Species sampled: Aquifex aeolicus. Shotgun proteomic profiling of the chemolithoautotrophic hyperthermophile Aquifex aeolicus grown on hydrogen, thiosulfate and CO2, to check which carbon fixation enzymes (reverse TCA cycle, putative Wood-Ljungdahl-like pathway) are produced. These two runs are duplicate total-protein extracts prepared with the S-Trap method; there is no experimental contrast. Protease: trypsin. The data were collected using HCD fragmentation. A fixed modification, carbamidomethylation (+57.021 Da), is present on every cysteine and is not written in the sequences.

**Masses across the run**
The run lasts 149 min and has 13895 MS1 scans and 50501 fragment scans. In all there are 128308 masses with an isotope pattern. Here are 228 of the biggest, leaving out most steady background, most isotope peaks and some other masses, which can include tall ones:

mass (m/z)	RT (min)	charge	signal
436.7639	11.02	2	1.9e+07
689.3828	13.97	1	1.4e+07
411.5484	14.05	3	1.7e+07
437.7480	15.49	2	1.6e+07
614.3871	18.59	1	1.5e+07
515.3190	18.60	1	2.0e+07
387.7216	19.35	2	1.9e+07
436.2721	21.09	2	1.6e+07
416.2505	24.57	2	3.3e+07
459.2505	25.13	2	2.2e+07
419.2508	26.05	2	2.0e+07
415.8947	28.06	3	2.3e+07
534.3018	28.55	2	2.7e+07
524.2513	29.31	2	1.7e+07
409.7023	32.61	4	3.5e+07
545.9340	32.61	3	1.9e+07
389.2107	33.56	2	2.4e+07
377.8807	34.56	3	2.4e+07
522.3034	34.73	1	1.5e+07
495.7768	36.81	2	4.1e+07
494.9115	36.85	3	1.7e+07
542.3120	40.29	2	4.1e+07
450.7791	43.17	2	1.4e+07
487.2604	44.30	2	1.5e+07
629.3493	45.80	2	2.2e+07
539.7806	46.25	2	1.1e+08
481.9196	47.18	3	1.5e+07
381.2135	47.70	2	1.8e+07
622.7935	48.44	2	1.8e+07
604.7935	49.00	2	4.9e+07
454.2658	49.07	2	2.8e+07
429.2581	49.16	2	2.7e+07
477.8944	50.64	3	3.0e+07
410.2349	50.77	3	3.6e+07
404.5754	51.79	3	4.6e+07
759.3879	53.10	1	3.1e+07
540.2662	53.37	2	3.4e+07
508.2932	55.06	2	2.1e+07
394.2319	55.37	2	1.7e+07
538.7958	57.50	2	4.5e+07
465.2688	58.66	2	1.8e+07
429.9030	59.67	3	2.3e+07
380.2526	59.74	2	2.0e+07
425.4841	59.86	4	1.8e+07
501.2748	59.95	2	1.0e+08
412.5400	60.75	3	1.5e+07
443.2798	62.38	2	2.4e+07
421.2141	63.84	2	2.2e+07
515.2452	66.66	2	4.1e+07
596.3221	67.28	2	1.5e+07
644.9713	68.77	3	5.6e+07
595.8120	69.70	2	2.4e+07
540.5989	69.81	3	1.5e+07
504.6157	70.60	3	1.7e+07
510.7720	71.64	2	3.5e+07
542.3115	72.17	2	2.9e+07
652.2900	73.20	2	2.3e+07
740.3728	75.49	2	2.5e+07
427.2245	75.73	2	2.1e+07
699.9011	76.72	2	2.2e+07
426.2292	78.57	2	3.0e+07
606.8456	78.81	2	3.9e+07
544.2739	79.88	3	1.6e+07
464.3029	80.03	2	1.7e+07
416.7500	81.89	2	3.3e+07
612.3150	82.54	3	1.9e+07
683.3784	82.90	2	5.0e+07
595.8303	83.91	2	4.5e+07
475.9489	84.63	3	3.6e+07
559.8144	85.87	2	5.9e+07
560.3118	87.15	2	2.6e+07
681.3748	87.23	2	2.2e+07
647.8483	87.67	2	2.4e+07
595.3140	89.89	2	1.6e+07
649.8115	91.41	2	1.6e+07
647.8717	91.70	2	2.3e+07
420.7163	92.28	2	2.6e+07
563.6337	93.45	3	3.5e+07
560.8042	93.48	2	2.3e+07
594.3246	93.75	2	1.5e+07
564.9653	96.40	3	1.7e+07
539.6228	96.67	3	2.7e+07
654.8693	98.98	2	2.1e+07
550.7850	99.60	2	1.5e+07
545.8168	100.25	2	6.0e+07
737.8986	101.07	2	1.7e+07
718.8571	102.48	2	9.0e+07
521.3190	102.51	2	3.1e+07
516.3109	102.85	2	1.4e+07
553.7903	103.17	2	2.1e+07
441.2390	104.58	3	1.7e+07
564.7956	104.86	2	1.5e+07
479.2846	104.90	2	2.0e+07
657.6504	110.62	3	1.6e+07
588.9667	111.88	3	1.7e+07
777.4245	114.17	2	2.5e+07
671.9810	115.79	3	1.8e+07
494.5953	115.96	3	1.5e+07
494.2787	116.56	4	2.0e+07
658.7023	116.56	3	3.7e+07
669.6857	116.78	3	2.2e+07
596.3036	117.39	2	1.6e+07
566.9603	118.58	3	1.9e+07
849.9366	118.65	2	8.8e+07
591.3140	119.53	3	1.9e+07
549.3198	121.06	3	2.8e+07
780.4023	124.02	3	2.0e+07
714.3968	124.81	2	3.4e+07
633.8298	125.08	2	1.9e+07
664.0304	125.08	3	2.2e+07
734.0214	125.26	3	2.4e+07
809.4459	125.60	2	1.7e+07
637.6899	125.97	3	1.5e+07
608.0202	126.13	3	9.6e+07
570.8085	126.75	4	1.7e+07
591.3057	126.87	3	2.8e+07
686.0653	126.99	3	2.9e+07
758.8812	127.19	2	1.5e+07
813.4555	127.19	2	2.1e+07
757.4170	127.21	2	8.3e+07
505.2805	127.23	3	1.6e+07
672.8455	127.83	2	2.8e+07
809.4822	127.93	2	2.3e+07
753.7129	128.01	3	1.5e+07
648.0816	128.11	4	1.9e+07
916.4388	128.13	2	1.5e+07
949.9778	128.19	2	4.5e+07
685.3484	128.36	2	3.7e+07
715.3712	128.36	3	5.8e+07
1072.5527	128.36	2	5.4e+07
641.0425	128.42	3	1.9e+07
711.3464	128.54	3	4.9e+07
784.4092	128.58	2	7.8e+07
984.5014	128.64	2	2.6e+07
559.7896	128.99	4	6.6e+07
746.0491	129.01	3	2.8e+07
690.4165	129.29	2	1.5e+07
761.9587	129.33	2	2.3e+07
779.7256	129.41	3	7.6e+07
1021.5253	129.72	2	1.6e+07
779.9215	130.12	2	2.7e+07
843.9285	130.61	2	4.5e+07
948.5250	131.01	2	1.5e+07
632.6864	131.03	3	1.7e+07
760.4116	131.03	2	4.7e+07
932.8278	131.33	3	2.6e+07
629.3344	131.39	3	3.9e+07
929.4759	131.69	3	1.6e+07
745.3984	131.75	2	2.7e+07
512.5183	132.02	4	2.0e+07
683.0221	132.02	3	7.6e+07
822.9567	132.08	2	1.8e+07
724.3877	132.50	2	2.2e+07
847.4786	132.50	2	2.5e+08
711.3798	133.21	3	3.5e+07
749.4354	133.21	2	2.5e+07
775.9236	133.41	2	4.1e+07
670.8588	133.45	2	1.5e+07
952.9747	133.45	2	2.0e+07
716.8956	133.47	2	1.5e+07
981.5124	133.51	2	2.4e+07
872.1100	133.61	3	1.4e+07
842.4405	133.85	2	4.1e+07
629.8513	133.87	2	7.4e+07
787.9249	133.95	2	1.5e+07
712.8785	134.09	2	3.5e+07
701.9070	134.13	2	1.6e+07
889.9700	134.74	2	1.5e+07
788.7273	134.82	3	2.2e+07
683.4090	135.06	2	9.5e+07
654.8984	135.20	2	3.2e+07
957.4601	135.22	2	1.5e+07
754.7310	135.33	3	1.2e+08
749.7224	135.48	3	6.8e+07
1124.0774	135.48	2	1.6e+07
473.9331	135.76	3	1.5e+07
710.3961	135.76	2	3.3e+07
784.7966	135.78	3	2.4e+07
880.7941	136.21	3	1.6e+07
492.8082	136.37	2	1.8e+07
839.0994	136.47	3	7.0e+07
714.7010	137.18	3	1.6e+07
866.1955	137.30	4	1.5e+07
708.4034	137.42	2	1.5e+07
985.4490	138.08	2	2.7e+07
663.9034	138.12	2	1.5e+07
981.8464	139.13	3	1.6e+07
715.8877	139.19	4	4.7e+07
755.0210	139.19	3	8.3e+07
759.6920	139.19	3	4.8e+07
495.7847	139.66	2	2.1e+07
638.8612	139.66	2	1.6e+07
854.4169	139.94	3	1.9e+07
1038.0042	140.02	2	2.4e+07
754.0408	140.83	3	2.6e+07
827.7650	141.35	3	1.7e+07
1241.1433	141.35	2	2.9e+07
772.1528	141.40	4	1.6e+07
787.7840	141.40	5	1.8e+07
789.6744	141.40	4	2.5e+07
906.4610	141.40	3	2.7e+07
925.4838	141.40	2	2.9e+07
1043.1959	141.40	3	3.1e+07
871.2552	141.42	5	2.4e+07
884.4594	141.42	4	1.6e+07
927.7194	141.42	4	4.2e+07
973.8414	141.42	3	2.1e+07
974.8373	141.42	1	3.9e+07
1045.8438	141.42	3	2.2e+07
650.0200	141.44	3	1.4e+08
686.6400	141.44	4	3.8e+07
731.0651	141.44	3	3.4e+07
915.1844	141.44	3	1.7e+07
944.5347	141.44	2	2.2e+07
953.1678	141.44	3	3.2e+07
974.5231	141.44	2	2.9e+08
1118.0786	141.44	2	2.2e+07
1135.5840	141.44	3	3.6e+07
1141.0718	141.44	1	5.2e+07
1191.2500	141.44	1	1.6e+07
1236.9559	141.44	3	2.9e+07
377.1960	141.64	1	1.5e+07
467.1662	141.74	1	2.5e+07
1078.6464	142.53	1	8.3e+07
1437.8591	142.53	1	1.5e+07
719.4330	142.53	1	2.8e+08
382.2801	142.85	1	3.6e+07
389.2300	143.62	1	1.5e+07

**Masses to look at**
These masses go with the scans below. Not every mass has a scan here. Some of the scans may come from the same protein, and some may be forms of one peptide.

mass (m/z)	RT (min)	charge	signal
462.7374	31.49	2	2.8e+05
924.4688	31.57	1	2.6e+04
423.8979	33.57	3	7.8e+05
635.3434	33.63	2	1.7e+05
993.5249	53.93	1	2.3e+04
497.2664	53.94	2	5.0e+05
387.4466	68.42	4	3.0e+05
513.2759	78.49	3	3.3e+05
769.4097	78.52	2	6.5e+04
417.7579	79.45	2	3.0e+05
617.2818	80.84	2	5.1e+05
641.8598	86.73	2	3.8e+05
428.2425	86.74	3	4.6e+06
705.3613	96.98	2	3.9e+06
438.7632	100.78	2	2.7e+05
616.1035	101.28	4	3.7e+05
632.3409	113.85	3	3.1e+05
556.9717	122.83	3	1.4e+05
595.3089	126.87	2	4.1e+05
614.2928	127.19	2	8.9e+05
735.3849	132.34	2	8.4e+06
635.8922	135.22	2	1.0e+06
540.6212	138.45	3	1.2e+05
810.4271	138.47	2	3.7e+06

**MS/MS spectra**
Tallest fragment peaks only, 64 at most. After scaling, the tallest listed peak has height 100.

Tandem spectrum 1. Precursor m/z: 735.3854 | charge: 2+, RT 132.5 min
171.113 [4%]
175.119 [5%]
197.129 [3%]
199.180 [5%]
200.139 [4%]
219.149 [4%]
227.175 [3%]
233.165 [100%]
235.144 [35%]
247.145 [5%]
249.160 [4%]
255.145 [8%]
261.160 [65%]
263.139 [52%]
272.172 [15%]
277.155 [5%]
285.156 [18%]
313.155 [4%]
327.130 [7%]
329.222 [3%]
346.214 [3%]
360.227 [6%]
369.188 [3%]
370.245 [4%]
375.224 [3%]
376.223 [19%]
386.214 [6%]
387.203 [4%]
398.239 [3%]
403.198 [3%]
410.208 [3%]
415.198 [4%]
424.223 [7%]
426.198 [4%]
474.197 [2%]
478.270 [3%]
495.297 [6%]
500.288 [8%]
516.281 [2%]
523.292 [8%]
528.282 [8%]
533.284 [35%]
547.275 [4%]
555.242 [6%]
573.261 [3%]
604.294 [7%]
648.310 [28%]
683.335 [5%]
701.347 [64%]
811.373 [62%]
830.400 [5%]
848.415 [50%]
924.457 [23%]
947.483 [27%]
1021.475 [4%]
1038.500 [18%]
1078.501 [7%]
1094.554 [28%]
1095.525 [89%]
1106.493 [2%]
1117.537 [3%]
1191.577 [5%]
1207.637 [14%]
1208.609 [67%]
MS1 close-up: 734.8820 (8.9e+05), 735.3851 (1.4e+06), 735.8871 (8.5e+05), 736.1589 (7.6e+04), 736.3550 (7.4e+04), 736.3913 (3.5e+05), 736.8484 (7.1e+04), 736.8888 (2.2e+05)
Peak identities:
ion	m/z
y3	375.224
y5	547.275
y6	604.294
y7	701.347
y8	848.415
y9	947.483
y10	1094.554
y11	1207.637
b2	263.139
b3	376.223
b4	523.292
y7-H2O	683.335
y8-H2O	830.400
a2	235.144
a4	495.297
internal PGGD	327.130
internal LFV	360.227
internal YLF	424.223
internal PGGDV	426.198
internal PGGDVE	555.242
What it could be: {"VYLFVFPGGDVEK": 0.99}
Protein: Polyribonucleotide nucleotidyltransferase (pnp, O66593)
Likely interfering peptide: FIIGNLYDFNPR (2+, m/z 734.88): y1 175.119, b2 261.160, y2 272.172, y3 386.214, y4 533.284, y5 648.310, y6 811.373, y7 924.457, y8 1038.500, y9 1095.525, y10 1208.609

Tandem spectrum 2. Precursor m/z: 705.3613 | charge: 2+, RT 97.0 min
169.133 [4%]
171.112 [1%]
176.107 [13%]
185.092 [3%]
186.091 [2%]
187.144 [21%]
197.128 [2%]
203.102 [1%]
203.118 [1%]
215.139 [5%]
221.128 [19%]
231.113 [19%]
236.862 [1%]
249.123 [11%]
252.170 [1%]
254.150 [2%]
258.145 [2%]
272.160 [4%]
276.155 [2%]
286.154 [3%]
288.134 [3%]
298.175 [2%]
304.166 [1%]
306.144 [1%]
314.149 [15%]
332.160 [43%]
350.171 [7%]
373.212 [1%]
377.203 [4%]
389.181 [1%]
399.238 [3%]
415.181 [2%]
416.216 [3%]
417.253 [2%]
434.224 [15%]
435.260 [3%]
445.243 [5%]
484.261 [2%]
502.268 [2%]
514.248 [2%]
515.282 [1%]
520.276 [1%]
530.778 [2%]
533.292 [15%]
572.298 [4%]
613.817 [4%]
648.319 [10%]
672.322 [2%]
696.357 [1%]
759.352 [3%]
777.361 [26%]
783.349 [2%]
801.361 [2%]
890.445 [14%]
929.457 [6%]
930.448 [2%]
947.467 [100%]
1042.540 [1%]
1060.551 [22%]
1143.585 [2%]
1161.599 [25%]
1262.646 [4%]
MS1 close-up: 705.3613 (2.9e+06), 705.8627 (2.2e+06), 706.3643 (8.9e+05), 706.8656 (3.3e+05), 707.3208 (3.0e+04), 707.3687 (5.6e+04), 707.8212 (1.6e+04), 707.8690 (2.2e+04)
Peak identities:
ion	m/z
y2	276.155
y3	377.203
y4	434.224
y5	533.292
y6	648.319
y7	777.361
y7++	389.181
y8	890.445
y9	947.467
y10	1060.551
y10++	530.778
y11	1161.599
y12	1262.646
b2	249.123
b3	350.171
b5	520.276
y2-H2O	258.145
y4-H2O	416.216
y5-H2O	515.282
y7-H2O	759.352
y9-H2O	929.457
y9-NH3	930.448
y10-H2O	1042.540
y11-H2O	1143.585
y11-H2O++	572.298
b2-H2O	231.113
b3-H2O	332.160
b4-H2O	445.243
b5-H2O	502.268
a2	221.128
prec-H2O++	696.357
internal IG	171.112
internal TT-H2O	185.092
internal TI-CO	187.144
internal TI-H2O	197.128
internal TT	203.102
internal TI	215.139
internal TIG-H2O	254.150
internal TIG	272.160
internal GIED	415.181
What it could be: {"FTTIGIEDVGTEK": 0.99}
Protein: Polyribonucleotide nucleotidyltransferase (pnp, O66593)

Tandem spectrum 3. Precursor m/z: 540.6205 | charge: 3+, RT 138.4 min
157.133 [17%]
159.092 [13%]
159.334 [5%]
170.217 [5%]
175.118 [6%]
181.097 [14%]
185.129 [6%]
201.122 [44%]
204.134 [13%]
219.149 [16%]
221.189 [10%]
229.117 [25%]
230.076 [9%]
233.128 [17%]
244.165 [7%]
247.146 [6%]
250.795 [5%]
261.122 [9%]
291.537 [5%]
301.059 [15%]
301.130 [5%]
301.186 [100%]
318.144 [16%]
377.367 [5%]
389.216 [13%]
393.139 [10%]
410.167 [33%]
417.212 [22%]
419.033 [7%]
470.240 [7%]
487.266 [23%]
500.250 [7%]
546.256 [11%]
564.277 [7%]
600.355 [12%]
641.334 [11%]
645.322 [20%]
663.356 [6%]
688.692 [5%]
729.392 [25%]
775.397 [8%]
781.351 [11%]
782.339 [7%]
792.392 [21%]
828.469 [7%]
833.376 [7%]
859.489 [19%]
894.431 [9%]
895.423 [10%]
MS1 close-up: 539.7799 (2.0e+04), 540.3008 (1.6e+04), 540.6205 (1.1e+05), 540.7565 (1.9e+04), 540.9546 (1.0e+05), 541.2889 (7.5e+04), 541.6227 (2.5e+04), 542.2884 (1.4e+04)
Peak identities:
ion	m/z
y2	204.134
y3	301.186
y4	487.266
y5	600.355
y6	729.392
y7	828.469
b2	229.117
b5	546.256
b6	645.322
b7	792.392
y4-NH3	470.240
a2	201.122
internal VF-CO	219.149
internal PY-CO	233.128
internal VF	247.146
internal PY	261.122
internal PYG	318.144
internal PYGV	417.212
imm W	159.092
What it could be: {"VEPYGVFVELWPGK": 0.99}
Protein: Polyribonucleotide nucleotidyltransferase (pnp, O66593)

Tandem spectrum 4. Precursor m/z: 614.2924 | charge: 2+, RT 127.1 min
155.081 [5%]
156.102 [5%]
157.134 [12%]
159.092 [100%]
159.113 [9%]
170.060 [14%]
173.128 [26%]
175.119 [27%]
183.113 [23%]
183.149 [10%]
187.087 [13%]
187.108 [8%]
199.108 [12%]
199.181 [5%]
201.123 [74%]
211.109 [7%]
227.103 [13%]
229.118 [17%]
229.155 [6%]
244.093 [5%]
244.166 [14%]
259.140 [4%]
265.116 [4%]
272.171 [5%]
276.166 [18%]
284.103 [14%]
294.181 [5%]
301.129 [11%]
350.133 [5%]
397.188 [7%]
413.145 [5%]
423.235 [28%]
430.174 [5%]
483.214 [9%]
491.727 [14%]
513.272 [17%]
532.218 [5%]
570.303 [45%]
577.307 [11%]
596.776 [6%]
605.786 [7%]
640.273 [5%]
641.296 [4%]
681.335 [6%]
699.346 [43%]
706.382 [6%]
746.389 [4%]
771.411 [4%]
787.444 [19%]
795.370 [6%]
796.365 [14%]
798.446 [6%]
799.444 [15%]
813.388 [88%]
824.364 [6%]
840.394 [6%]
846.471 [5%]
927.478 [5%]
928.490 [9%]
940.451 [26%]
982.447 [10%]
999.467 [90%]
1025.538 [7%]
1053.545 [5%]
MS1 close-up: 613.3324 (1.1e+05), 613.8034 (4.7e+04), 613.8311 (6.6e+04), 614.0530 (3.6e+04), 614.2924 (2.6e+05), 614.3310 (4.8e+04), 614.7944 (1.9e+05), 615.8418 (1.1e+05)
Peak identities:
ion	m/z
y1	175.119
y2	276.166
y3	423.235
y4	570.303
y5	699.346
y6	813.388
y7	999.467
b2	229.118
y2-NH3	259.140
y5-H2O	681.335
y6-H2O	795.370
y6-NH3	796.365
y7-NH3	982.447
y7-NH3++	491.727
b2-H2O	211.109
b3-H2O	397.188
b5-H2O	640.273
a2	201.123
internal NE	244.093
internal WN	301.129
internal WNE	430.174
imm W	159.092
What it could be: {"EVWNEFFTR": 0.99}
Protein: Flagellar motor switch protein FliM (aq_1238, O67283)

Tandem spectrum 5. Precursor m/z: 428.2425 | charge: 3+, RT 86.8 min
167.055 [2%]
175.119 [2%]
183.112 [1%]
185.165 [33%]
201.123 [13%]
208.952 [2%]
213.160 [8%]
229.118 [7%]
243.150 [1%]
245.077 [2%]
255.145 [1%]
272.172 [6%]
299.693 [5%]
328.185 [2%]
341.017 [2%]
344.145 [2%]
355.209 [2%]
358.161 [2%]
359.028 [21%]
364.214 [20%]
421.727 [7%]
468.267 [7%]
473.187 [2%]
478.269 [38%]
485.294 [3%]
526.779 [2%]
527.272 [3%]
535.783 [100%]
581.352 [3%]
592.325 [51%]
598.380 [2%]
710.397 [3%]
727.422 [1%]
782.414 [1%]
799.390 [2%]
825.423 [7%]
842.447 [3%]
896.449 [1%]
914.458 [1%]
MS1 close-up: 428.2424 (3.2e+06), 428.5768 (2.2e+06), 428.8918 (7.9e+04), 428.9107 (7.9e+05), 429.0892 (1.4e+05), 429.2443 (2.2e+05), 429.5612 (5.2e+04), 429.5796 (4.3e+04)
Peak identities:
ion	m/z
y1	175.119
y2	272.172
y4	485.294
y4++	243.150
y5	598.380
y5++	299.693
y6	727.422
y6++	364.214
y7	842.447
y7++	421.727
y8++	478.269
y9++	535.783
y10++	592.325
b2	213.160
b3	328.185
y2-NH3	255.145
y4-NH3	468.267
y5-NH3	581.352
y6-NH3	710.397
y6-H2O++	355.209
y7-NH3	825.423
y9-H2O++	526.779
y9-NH3++	527.272
a2	185.165
internal LD-CO	201.123
internal LD	229.118
internal DE	245.077
internal DLD	344.145
internal LDE	358.161
internal DLDE	473.187
What it could be: {"VLDLDELGRPR": 0.99}
Protein: Polyribonucleotide nucleotidyltransferase (pnp, O66593)

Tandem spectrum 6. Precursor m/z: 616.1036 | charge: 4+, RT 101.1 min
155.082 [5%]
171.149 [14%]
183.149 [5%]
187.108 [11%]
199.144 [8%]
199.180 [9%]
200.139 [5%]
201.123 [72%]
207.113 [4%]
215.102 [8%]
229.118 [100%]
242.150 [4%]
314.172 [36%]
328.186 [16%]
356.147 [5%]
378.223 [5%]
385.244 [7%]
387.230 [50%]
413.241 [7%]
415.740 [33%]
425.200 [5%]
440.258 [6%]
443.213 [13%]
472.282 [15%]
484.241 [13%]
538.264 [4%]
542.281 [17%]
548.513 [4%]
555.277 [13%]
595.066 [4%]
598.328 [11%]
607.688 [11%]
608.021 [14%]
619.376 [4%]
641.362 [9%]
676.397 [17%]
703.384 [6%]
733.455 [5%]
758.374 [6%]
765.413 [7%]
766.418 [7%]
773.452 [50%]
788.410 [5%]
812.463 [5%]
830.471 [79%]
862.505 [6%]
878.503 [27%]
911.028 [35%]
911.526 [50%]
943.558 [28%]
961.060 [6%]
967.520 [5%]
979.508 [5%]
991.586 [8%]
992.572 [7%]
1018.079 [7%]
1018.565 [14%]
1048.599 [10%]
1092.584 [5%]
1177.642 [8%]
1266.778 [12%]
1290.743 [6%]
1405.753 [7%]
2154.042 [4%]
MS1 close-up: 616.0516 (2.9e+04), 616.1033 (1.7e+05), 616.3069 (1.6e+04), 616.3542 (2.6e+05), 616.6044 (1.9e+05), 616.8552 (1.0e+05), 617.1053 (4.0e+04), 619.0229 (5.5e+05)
Peak identities:
ion	m/z
y6	619.376
y7	676.397
y8	773.452
y8++	387.230
y9	830.471
y9++	415.740
y10	943.558
y10++	472.282
y13	1266.778
y15++	733.455
y17++	862.505
y18++	911.028
y18+++	607.688
y20++	1018.079
b2	229.118
b3	328.186
b5	542.281
b13	1405.753
b13++	703.384
y8-H2O++	378.223
y9-H2O	812.463
a2	201.123
internal GP	155.082
internal VV-CO	171.149
internal VD-CO	187.108
internal VV	199.144
internal KA	200.139
internal VD	215.102
internal VVD	314.172
internal PEE	356.147
internal VVDV	413.241
internal EVVD	443.213
internal PEEK	484.241
internal PEEKA	555.277
y18+++ M+1	608.021
y18++ M+1	911.526
What it could be: {"VEVVDVPEEKAPLIIGPGGSTVKK": 0.99}
Protein: Polyribonucleotide nucleotidyltransferase (pnp, O66593)

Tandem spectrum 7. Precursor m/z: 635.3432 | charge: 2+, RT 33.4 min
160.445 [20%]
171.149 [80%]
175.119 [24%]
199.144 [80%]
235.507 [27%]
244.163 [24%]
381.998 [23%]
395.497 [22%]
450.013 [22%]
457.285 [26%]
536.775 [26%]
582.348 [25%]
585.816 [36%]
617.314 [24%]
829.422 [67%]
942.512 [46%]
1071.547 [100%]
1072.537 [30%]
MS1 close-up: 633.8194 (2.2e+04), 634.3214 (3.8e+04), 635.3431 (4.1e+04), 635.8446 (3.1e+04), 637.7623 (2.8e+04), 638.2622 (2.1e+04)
Peak identities:
ion	m/z
y2	244.163
y4	457.285
y7	829.422
y8	942.512
y9	1071.547
y10++	585.816
b2	199.144
a2	171.149
What it could be: {"VVEIDEQGRPK": 0.99}
Protein: Polyribonucleotide nucleotidyltransferase (pnp, O66593)

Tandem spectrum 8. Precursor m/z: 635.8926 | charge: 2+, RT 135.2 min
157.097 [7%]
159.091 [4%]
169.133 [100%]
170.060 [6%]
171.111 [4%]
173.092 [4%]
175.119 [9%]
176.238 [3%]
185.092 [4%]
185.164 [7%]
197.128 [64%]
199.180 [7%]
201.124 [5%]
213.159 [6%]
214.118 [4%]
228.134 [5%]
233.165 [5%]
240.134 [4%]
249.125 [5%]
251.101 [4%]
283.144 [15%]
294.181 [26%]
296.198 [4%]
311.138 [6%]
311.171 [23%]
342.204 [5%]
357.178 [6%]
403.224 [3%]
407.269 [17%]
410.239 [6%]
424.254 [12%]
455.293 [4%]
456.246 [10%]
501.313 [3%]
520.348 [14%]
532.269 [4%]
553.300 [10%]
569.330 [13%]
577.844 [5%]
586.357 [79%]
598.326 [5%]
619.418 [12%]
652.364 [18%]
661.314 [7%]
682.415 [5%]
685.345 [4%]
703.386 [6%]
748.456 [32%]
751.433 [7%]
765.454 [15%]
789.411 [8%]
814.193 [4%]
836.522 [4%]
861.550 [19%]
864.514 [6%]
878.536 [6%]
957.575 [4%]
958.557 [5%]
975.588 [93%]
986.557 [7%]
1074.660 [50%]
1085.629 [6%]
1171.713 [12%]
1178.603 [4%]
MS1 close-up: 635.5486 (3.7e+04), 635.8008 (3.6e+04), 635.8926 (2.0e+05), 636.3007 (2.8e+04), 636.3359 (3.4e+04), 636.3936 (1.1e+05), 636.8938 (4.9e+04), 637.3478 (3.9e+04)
Peak identities:
ion	m/z
y2	294.181
y3	407.269
y4	520.348
y5	619.418
y6	748.456
y7	861.550
y8	975.588
y9	1074.660
y10	1171.713
y10++	586.357
b2	197.128
b3	296.198
b4	410.239
b6	652.364
b7	751.433
b8	864.514
y8-H2O	957.575
y8-NH3	958.557
y10-NH3++	577.844
a2	169.133
a8	836.522
internal VL-CO	185.164
internal VL	213.159
internal VN	214.118
internal NL	228.134
internal PVN	311.171
internal LEV	342.204
internal NLE	357.178
internal PVNL	424.254
internal VNLE	456.246
internal PVNLE	553.300
What it could be: {"VPVNLEVLLFK": 0.99}
Protein: Flagellar motor switch protein FliM (aq_1238, O67283)

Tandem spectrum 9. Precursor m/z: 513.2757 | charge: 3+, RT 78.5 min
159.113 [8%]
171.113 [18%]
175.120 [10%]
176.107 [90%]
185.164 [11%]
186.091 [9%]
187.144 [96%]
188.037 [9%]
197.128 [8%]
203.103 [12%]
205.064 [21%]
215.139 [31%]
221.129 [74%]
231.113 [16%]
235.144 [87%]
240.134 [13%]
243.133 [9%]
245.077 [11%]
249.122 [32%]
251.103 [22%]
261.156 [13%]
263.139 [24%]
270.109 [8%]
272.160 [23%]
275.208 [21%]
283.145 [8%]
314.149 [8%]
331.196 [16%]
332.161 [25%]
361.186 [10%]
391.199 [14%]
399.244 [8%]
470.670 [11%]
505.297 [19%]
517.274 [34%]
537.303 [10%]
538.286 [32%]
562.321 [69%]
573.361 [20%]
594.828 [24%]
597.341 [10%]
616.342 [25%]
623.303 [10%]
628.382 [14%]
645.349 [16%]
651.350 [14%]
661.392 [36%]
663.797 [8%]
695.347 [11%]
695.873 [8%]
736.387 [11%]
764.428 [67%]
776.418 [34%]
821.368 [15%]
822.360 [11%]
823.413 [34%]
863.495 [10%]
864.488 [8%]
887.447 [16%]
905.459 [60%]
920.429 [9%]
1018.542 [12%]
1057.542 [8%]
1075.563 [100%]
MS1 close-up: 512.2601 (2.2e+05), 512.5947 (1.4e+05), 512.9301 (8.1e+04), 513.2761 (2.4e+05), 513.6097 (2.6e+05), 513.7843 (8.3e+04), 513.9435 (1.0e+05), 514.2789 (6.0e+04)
Compared with scan 2, this peptide measures about 128.10 Da heavier. The peaks in common include that scan's b2. Moved by the same mass: that scan's y3 to 505.297 (y4 here), y4 to 562.321 (y5 here), y5 to 661.392 (y6 here), y6 to 776.418 (y7 here), y7 to 905.459 (y8 here).
Peak identities:
ion	m/z
y2	275.208
y4	505.297
y5	562.321
y6	661.392
y6++	331.196
y7	776.418
y8	905.459
y9	1018.542
y10	1075.563
y10++	538.286
y11++	594.828
y12++	645.349
y13++	695.873
b2	249.122
y8-H2O	887.447
y10-H2O	1057.542
b2-H2O	231.113
b3-H2O	332.161
a2	221.129
internal IG	171.113
internal TI-CO	187.144
internal TI-H2O	197.128
internal TT	203.103
internal TI	215.139
internal IE	243.133
internal ED	245.077
internal TIG	272.160
What it could be: {"FTTIGIEDVGTEKK": 0.99}
Protein: Polyribonucleotide nucleotidyltransferase (pnp, O66593)
Likely interfering peptide: YVINYLNK (2+, m/z 513.79): y2 261.156, b2 263.139, y4 537.303, y5 651.350, y6 764.428, y7 863.495

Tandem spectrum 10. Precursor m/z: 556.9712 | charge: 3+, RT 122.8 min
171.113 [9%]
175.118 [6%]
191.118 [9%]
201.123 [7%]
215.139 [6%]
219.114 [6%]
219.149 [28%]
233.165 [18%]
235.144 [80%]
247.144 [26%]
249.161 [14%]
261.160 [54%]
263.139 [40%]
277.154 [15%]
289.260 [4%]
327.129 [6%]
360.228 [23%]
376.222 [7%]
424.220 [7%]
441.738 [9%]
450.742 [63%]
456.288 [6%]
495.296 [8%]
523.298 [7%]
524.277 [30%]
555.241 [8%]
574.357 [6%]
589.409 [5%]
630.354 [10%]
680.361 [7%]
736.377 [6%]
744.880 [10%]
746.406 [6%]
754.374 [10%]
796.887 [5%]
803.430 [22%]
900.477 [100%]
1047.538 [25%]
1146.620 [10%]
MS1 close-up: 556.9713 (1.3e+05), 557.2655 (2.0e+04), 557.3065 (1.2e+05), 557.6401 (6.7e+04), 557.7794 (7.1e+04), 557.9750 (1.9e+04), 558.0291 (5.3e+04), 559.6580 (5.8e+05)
Against scan 1, the neutral mass is about 199.14 Da heavier. Shared peaks include scan 1's b2, b3 and b4. Shifted by that mass: that scan's y3 to 574.357 (y5 here), y5 to 746.406 (y7 here), y6 to 803.430 (y8 here), y7 to 900.477 (y9 here), y8 to 1047.538 (y10 here).
Peak identities:
ion	m/z
y5	574.357
y7	746.406
y8	803.430
y9	900.477
y9++	450.742
y10	1047.538
y10++	524.277
y11	1146.620
b2	263.139
b3	376.222
b4	523.298
y2-NH3	201.123
y9-H2O++	441.738
a2	235.144
a4	495.296
internal FV-CO	219.149
internal LF-CO	233.165
internal FV	247.144
internal YL-CO	249.161
internal LF	261.160
internal YL	277.154
internal PGGD	327.129
internal LFV	360.228
internal YLF	424.220
internal PGGDVE	555.241
What it could be: {"VYLFVFPGGDVEKAK": 0.99}
Protein: Polyribonucleotide nucleotidyltransferase (pnp, O66593)

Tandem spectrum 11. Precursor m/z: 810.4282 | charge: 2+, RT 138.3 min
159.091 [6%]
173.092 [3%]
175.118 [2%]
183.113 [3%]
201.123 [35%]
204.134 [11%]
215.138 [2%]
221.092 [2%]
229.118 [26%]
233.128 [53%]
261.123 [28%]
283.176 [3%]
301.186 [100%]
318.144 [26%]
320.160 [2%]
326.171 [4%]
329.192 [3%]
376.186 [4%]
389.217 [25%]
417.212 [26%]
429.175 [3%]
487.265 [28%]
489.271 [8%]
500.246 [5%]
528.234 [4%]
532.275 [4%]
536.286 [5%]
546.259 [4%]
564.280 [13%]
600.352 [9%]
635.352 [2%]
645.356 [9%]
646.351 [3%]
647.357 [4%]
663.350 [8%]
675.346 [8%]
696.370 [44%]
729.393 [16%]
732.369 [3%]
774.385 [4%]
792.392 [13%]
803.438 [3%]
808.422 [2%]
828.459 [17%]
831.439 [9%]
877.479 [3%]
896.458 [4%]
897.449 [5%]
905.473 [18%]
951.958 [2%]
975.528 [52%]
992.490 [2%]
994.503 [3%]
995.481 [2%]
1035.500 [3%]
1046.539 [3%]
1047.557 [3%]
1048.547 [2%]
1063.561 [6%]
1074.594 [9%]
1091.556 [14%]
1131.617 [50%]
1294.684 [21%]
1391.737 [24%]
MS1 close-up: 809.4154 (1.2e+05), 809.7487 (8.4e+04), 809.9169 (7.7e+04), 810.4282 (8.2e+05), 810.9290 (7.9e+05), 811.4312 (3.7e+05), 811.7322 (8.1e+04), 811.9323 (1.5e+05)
The same neutral mass as scan 3, in a different charge state and at about the same time. Shared peaks include that scan's b5, b7, y2, y3, y4, y5, y6 and y7.
Peak identities:
ion	m/z
y2	204.134
y3	301.186
y4	487.265
y5	600.352
y6	729.393
y7	828.459
y8	975.528
y9	1074.594
y10	1131.617
y11	1294.684
y12	1391.737
y12++	696.370
b2	229.118
b3	326.171
b5	546.259
b7	792.392
y3-H2O	283.176
b7-H2O	774.385
a2	201.123
internal YG	221.092
internal PY-CO	233.128
internal PY	261.123
internal PYG	318.144
internal YGV	320.160
internal FVE	376.186
internal PYGV	417.212
internal FVEL	489.271
internal PYGVF	564.280
internal PYGVFV	663.350
imm W	159.091
What it could be: {"VEPYGVFVELWPGK": 0.99}
Protein: Polyribonucleotide nucleotidyltransferase (pnp, O66593)

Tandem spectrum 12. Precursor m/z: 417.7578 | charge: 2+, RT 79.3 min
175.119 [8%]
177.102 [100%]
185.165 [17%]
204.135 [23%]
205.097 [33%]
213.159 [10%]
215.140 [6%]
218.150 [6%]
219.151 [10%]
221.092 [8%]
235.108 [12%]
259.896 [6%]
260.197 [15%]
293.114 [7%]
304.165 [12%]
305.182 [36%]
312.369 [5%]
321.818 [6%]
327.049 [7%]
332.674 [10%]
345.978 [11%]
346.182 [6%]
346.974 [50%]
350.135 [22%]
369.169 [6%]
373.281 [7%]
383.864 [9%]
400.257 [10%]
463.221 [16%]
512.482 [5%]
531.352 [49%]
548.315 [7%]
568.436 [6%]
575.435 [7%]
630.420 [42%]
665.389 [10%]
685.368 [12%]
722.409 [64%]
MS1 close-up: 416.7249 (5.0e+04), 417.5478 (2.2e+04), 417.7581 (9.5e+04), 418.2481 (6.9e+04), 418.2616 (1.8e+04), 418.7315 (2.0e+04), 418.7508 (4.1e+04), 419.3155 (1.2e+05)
Peak identities:
ion	m/z
y2	204.135
y3	305.182
y5	531.352
y6	630.420
b2	205.097
b3	304.165
y4-H2O	400.257
a2	177.102
internal VI-CO	185.165
internal VI	213.159
internal LT	215.140
What it could be: {"GFVILTGK": 0.95}
Protein: Flagellar motor switch protein FliM (aq_1238, O67283)

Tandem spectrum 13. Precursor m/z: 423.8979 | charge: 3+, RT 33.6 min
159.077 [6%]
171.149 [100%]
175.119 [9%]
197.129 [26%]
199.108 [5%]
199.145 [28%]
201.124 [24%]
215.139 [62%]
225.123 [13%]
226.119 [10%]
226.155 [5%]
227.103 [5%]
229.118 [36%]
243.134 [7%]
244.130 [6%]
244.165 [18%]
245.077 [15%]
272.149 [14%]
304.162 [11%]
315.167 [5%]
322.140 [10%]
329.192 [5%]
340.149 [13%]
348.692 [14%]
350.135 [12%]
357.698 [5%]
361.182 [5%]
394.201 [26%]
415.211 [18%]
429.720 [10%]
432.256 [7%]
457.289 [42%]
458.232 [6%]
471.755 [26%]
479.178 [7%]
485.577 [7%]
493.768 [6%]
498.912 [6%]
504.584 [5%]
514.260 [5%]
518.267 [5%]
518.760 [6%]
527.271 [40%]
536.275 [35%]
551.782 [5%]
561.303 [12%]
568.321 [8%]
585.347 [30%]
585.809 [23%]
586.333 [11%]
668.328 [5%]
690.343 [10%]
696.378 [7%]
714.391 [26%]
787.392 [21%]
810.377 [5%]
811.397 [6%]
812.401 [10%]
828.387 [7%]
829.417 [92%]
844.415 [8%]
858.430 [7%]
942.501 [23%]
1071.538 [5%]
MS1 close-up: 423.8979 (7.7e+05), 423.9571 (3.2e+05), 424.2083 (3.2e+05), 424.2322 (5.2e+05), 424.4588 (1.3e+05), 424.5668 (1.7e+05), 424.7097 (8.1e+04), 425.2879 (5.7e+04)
Same neutral mass as scan 7, at another charge and at about the same time. Recurring here: scan 7's b2, y2, y4, y7, y8, y9 and y10++.
Peak identities:
ion	m/z
y2	244.165
y4	457.289
y5	585.347
y6	714.391
y6++	357.698
y7	829.417
y7++	415.211
y8	942.501
y8++	471.755
y9	1071.538
y9++	536.275
y10++	585.809
b2	199.145
y2-H2O	226.155
y5-NH3	568.321
y6-H2O	696.378
y6-H2O++	348.692
y9-H2O++	527.271
a2	171.149
internal VE-CO	201.124
internal EI-CO	215.139
internal EI-H2O	225.123
internal VE	229.118
internal EI	243.134
internal DE	245.077
What it could be: {"VVEIDEQGRPK": 0.99}
Protein: Polyribonucleotide nucleotidyltransferase (pnp, O66593)

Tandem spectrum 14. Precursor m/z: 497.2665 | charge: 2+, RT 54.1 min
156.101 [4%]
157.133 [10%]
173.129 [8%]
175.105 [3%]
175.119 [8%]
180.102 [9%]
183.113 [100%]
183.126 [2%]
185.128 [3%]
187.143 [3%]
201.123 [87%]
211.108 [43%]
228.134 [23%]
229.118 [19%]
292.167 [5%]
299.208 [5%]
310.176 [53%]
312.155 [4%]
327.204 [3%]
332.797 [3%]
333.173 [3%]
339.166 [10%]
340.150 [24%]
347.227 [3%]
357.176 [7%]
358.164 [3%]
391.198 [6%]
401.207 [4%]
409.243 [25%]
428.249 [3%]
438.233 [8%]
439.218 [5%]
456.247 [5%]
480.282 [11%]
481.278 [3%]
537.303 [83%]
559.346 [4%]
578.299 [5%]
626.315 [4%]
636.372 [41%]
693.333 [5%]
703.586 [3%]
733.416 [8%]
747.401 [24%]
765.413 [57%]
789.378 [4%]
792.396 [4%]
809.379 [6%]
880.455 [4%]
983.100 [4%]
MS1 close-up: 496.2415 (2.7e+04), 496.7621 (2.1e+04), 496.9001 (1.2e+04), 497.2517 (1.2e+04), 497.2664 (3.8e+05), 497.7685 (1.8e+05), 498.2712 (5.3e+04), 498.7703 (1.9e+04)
Peak identities:
ion	m/z
y2	310.176
y3	409.243
y4	480.282
y5	537.303
y6	636.372
y7	765.413
b2	229.118
b3	358.164
y2-H2O	292.167
y7-H2O	747.401
b2-H2O	211.108
b3-H2O	340.150
b4-H2O	439.218
a2	201.123
internal VGA	228.134
internal VGAV	327.204
internal EVGA	357.176
internal GAVY	391.198
What it could be: {"EVEVGAVYK": 0.99}
Protein: Polyribonucleotide nucleotidyltransferase (pnp, O66593)

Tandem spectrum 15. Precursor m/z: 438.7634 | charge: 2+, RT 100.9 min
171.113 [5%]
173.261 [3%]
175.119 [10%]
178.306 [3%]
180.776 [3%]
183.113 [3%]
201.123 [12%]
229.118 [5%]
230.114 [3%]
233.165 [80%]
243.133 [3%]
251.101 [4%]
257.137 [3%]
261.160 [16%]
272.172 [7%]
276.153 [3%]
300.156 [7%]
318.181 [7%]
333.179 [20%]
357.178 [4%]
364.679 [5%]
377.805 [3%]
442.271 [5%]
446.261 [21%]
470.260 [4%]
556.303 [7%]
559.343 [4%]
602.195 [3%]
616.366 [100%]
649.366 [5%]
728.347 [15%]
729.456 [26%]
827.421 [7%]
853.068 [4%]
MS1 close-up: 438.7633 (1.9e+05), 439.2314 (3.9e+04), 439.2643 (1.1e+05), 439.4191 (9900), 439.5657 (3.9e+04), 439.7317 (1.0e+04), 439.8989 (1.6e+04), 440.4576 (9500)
Peak identities:
ion	m/z
y2	276.153
y3	333.179
y4	446.261
y5	559.343
y6	616.366
y7	729.456
b2	261.160
b3	318.181
a2	233.165
internal LG	171.113
internal LGE	300.156
What it could be: {"FLGILGEK": 0.98}
Protein: Flagellar motor switch protein FliM (aq_1238, O67283)

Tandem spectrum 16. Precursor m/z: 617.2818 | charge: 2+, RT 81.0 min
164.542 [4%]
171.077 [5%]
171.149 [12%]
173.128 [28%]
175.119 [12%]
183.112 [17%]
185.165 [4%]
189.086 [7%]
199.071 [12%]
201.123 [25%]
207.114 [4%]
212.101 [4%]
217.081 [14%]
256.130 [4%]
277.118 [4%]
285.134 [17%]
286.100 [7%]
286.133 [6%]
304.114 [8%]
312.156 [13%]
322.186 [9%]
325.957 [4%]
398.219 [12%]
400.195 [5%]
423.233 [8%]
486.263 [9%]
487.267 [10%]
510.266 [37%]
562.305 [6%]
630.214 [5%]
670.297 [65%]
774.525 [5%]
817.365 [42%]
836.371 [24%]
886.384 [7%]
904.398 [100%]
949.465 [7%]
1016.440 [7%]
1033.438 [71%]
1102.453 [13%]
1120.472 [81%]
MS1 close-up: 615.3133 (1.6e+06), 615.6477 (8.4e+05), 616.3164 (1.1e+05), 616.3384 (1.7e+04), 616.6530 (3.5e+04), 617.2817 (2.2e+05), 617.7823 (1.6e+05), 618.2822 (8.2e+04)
Peak identities:
ion	m/z
y1	175.119
y2	322.186
y3	423.233
y4	510.266
y5	670.297
y6	817.365
y7	904.398
y8	1033.438
y9	1120.472
b2	201.123
y7-H2O	886.384
y9-H2O	1102.453
b2-H2O	183.112
b3-H2O	312.156
a2	173.128
internal ST-H2O	171.077
internal ST	189.086
internal SE-H2O	199.071
internal SE	217.081
internal SES	304.114
What it could be: {"LSESFCSTFR": 0.99}
Protein: Flagellar motor switch protein FliM (aq_1238, O67283)

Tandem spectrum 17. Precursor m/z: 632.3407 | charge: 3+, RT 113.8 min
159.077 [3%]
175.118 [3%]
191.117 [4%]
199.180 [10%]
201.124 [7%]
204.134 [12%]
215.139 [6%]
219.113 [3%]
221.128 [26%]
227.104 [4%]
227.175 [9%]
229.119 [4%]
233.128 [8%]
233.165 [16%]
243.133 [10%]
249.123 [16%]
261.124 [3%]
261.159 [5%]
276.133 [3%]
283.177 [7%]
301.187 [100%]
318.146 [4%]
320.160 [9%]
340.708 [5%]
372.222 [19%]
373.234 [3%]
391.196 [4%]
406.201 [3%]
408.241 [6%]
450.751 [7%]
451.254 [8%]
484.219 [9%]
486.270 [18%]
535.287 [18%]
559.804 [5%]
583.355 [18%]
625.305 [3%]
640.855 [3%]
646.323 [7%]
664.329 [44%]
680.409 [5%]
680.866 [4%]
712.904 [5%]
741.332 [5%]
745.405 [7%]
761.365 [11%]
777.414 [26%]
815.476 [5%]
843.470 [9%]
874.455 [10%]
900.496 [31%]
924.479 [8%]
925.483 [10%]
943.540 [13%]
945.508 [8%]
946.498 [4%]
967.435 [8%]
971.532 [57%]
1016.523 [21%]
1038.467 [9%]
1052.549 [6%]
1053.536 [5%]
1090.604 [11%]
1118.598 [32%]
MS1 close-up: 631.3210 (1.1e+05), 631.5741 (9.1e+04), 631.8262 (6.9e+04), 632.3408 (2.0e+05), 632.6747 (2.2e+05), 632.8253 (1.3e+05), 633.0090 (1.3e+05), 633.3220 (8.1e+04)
Peak identities:
ion	m/z
y2	204.134
y3	301.187
y4	372.222
y5	535.287
y6	664.329
y7	777.414
y8	924.479
y10	1052.549
b5	583.355
b6	680.409
b6++	340.708
b7	843.470
b8	900.496
b8++	450.751
b9	971.532
b9++	486.270
b10	1118.598
b10++	559.804
b12++	680.866
y6-H2O	646.323
b5-H2O++	283.177
a7	815.476
a9	943.540
a10	1090.604
internal AF-CO	191.117
internal VE-CO	201.124
internal IE-CO	215.139
internal AF	219.113
internal EP	227.104
internal VE	229.119
internal PY-CO	233.128
internal FI-CO	233.165
internal IE	243.133
internal PY	261.124
internal FI	261.159
internal GAF	276.133
internal PYG	318.146
b8++ M+1	451.254
What it could be: {"VVRVEPYGAFIEYAPGK": 0.99}
Protein: Polyribonucleotide nucleotidyltransferase (pnp, O66593)
Likely interfering peptide: TFAAIEDIAEGK (2+, m/z 632.83): b2 249.123, b3 320.160, b4 391.196, y7 761.365, y8 874.455, y10 1016.523

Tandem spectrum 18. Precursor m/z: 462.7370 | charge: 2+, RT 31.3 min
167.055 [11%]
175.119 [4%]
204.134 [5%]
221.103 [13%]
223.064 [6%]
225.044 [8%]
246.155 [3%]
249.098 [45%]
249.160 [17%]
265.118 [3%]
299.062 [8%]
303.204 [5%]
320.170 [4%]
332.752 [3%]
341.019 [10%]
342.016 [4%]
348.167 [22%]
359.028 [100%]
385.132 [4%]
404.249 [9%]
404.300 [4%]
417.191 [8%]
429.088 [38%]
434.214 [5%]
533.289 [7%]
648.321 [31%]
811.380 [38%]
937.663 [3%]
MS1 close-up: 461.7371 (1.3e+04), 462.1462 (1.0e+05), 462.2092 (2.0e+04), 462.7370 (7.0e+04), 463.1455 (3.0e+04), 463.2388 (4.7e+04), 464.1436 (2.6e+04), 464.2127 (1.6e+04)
Peak identities:
ion	m/z
y3	303.204
y4	404.249
y5	533.289
y6	648.321
y7	811.380
a2	249.160
What it could be: {"IYDETGVK": 0.99}
Protein: Polyribonucleotide nucleotidyltransferase (pnp, O66593)

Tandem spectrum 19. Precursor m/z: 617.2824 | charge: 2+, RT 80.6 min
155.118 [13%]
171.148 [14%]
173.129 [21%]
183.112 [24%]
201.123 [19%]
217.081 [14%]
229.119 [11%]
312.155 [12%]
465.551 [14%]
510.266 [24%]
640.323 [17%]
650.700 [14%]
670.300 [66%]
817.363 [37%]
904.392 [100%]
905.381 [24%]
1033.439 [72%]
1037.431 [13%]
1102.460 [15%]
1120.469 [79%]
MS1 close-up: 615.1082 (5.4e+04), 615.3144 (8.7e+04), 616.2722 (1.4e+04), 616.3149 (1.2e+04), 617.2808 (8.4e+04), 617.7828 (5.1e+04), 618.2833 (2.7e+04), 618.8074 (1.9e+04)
Same precursor as scan 16 and at about the same time. The peaks in common include that scan's b2, y4, y5, y6, y7, y8 and y9.
Peak identities:
ion	m/z
y4	510.266
y5	670.300
y6	817.363
y7	904.392
y8	1033.439
y9	1120.469
b2	201.123
y9-H2O	1102.460
b2-H2O	183.112
b3-H2O	312.155
a2	173.129
internal SE	217.081
What it could be: {"LSESFCSTFR": 0.99}
Protein: Flagellar motor switch protein FliM (aq_1238, O67283)

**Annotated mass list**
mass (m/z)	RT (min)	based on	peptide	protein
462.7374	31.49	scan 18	IYDETGVK	pnp
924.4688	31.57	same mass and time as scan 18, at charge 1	IYDETGVK	pnp
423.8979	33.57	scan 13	VVEIDEQGRPK	pnp
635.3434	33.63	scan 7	VVEIDEQGRPK	pnp
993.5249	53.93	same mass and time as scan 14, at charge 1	EVEVGAVYK	pnp
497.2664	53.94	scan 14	EVEVGAVYK	pnp
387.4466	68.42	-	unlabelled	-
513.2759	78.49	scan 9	FTTIGIEDVGTEKK	pnp
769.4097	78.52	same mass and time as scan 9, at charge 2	FTTIGIEDVGTEKK	pnp
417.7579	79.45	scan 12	GFVILTGK	Flagellar motor switch protein FliM (O67283)
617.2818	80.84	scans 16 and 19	LSESFCSTFR	Flagellar motor switch protein FliM (O67283)
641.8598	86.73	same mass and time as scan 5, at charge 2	VLDLDELGRPR	pnp
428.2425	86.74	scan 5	VLDLDELGRPR	pnp
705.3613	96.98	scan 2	FTTIGIEDVGTEK	pnp
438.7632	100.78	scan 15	FLGILGEK	Flagellar motor switch protein FliM (O67283)
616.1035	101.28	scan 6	VEVVDVPEEKAPLIIGPGGSTVKK	pnp
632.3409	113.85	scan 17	VVRVEPYGAFIEYAPGK	pnp
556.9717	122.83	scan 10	VYLFVFPGGDVEKAK	pnp
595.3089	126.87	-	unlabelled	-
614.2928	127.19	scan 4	EVWNEFFTR	Flagellar motor switch protein FliM (O67283)
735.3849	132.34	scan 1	VYLFVFPGGDVEK	pnp
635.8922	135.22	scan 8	VPVNLEVLLFK	Flagellar motor switch protein FliM (O67283)
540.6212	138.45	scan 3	VEPYGVFVELWPGK	pnp
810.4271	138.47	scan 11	VEPYGVFVELWPGK	pnp

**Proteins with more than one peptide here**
- Scans 1, 2, 3, 5, 6, 7, 9, 10, 11, 13, 14, 17 and 18: 11 peptides of Polyribonucleotide nucleotidyltransferase (pnp, O66593). These scans cover residues 556-587, 596-610, 619-627, 633-646, 676-700, 714-730 and 760-770 of its 775 residues.
- Scans 4, 8, 12, 15, 16 and 19: 5 peptides of Flagellar motor switch protein FliM (aq_1238, O67283). These scans cover residues 26-44, 116-126, 140-147 and 163-170 of its 182 residues.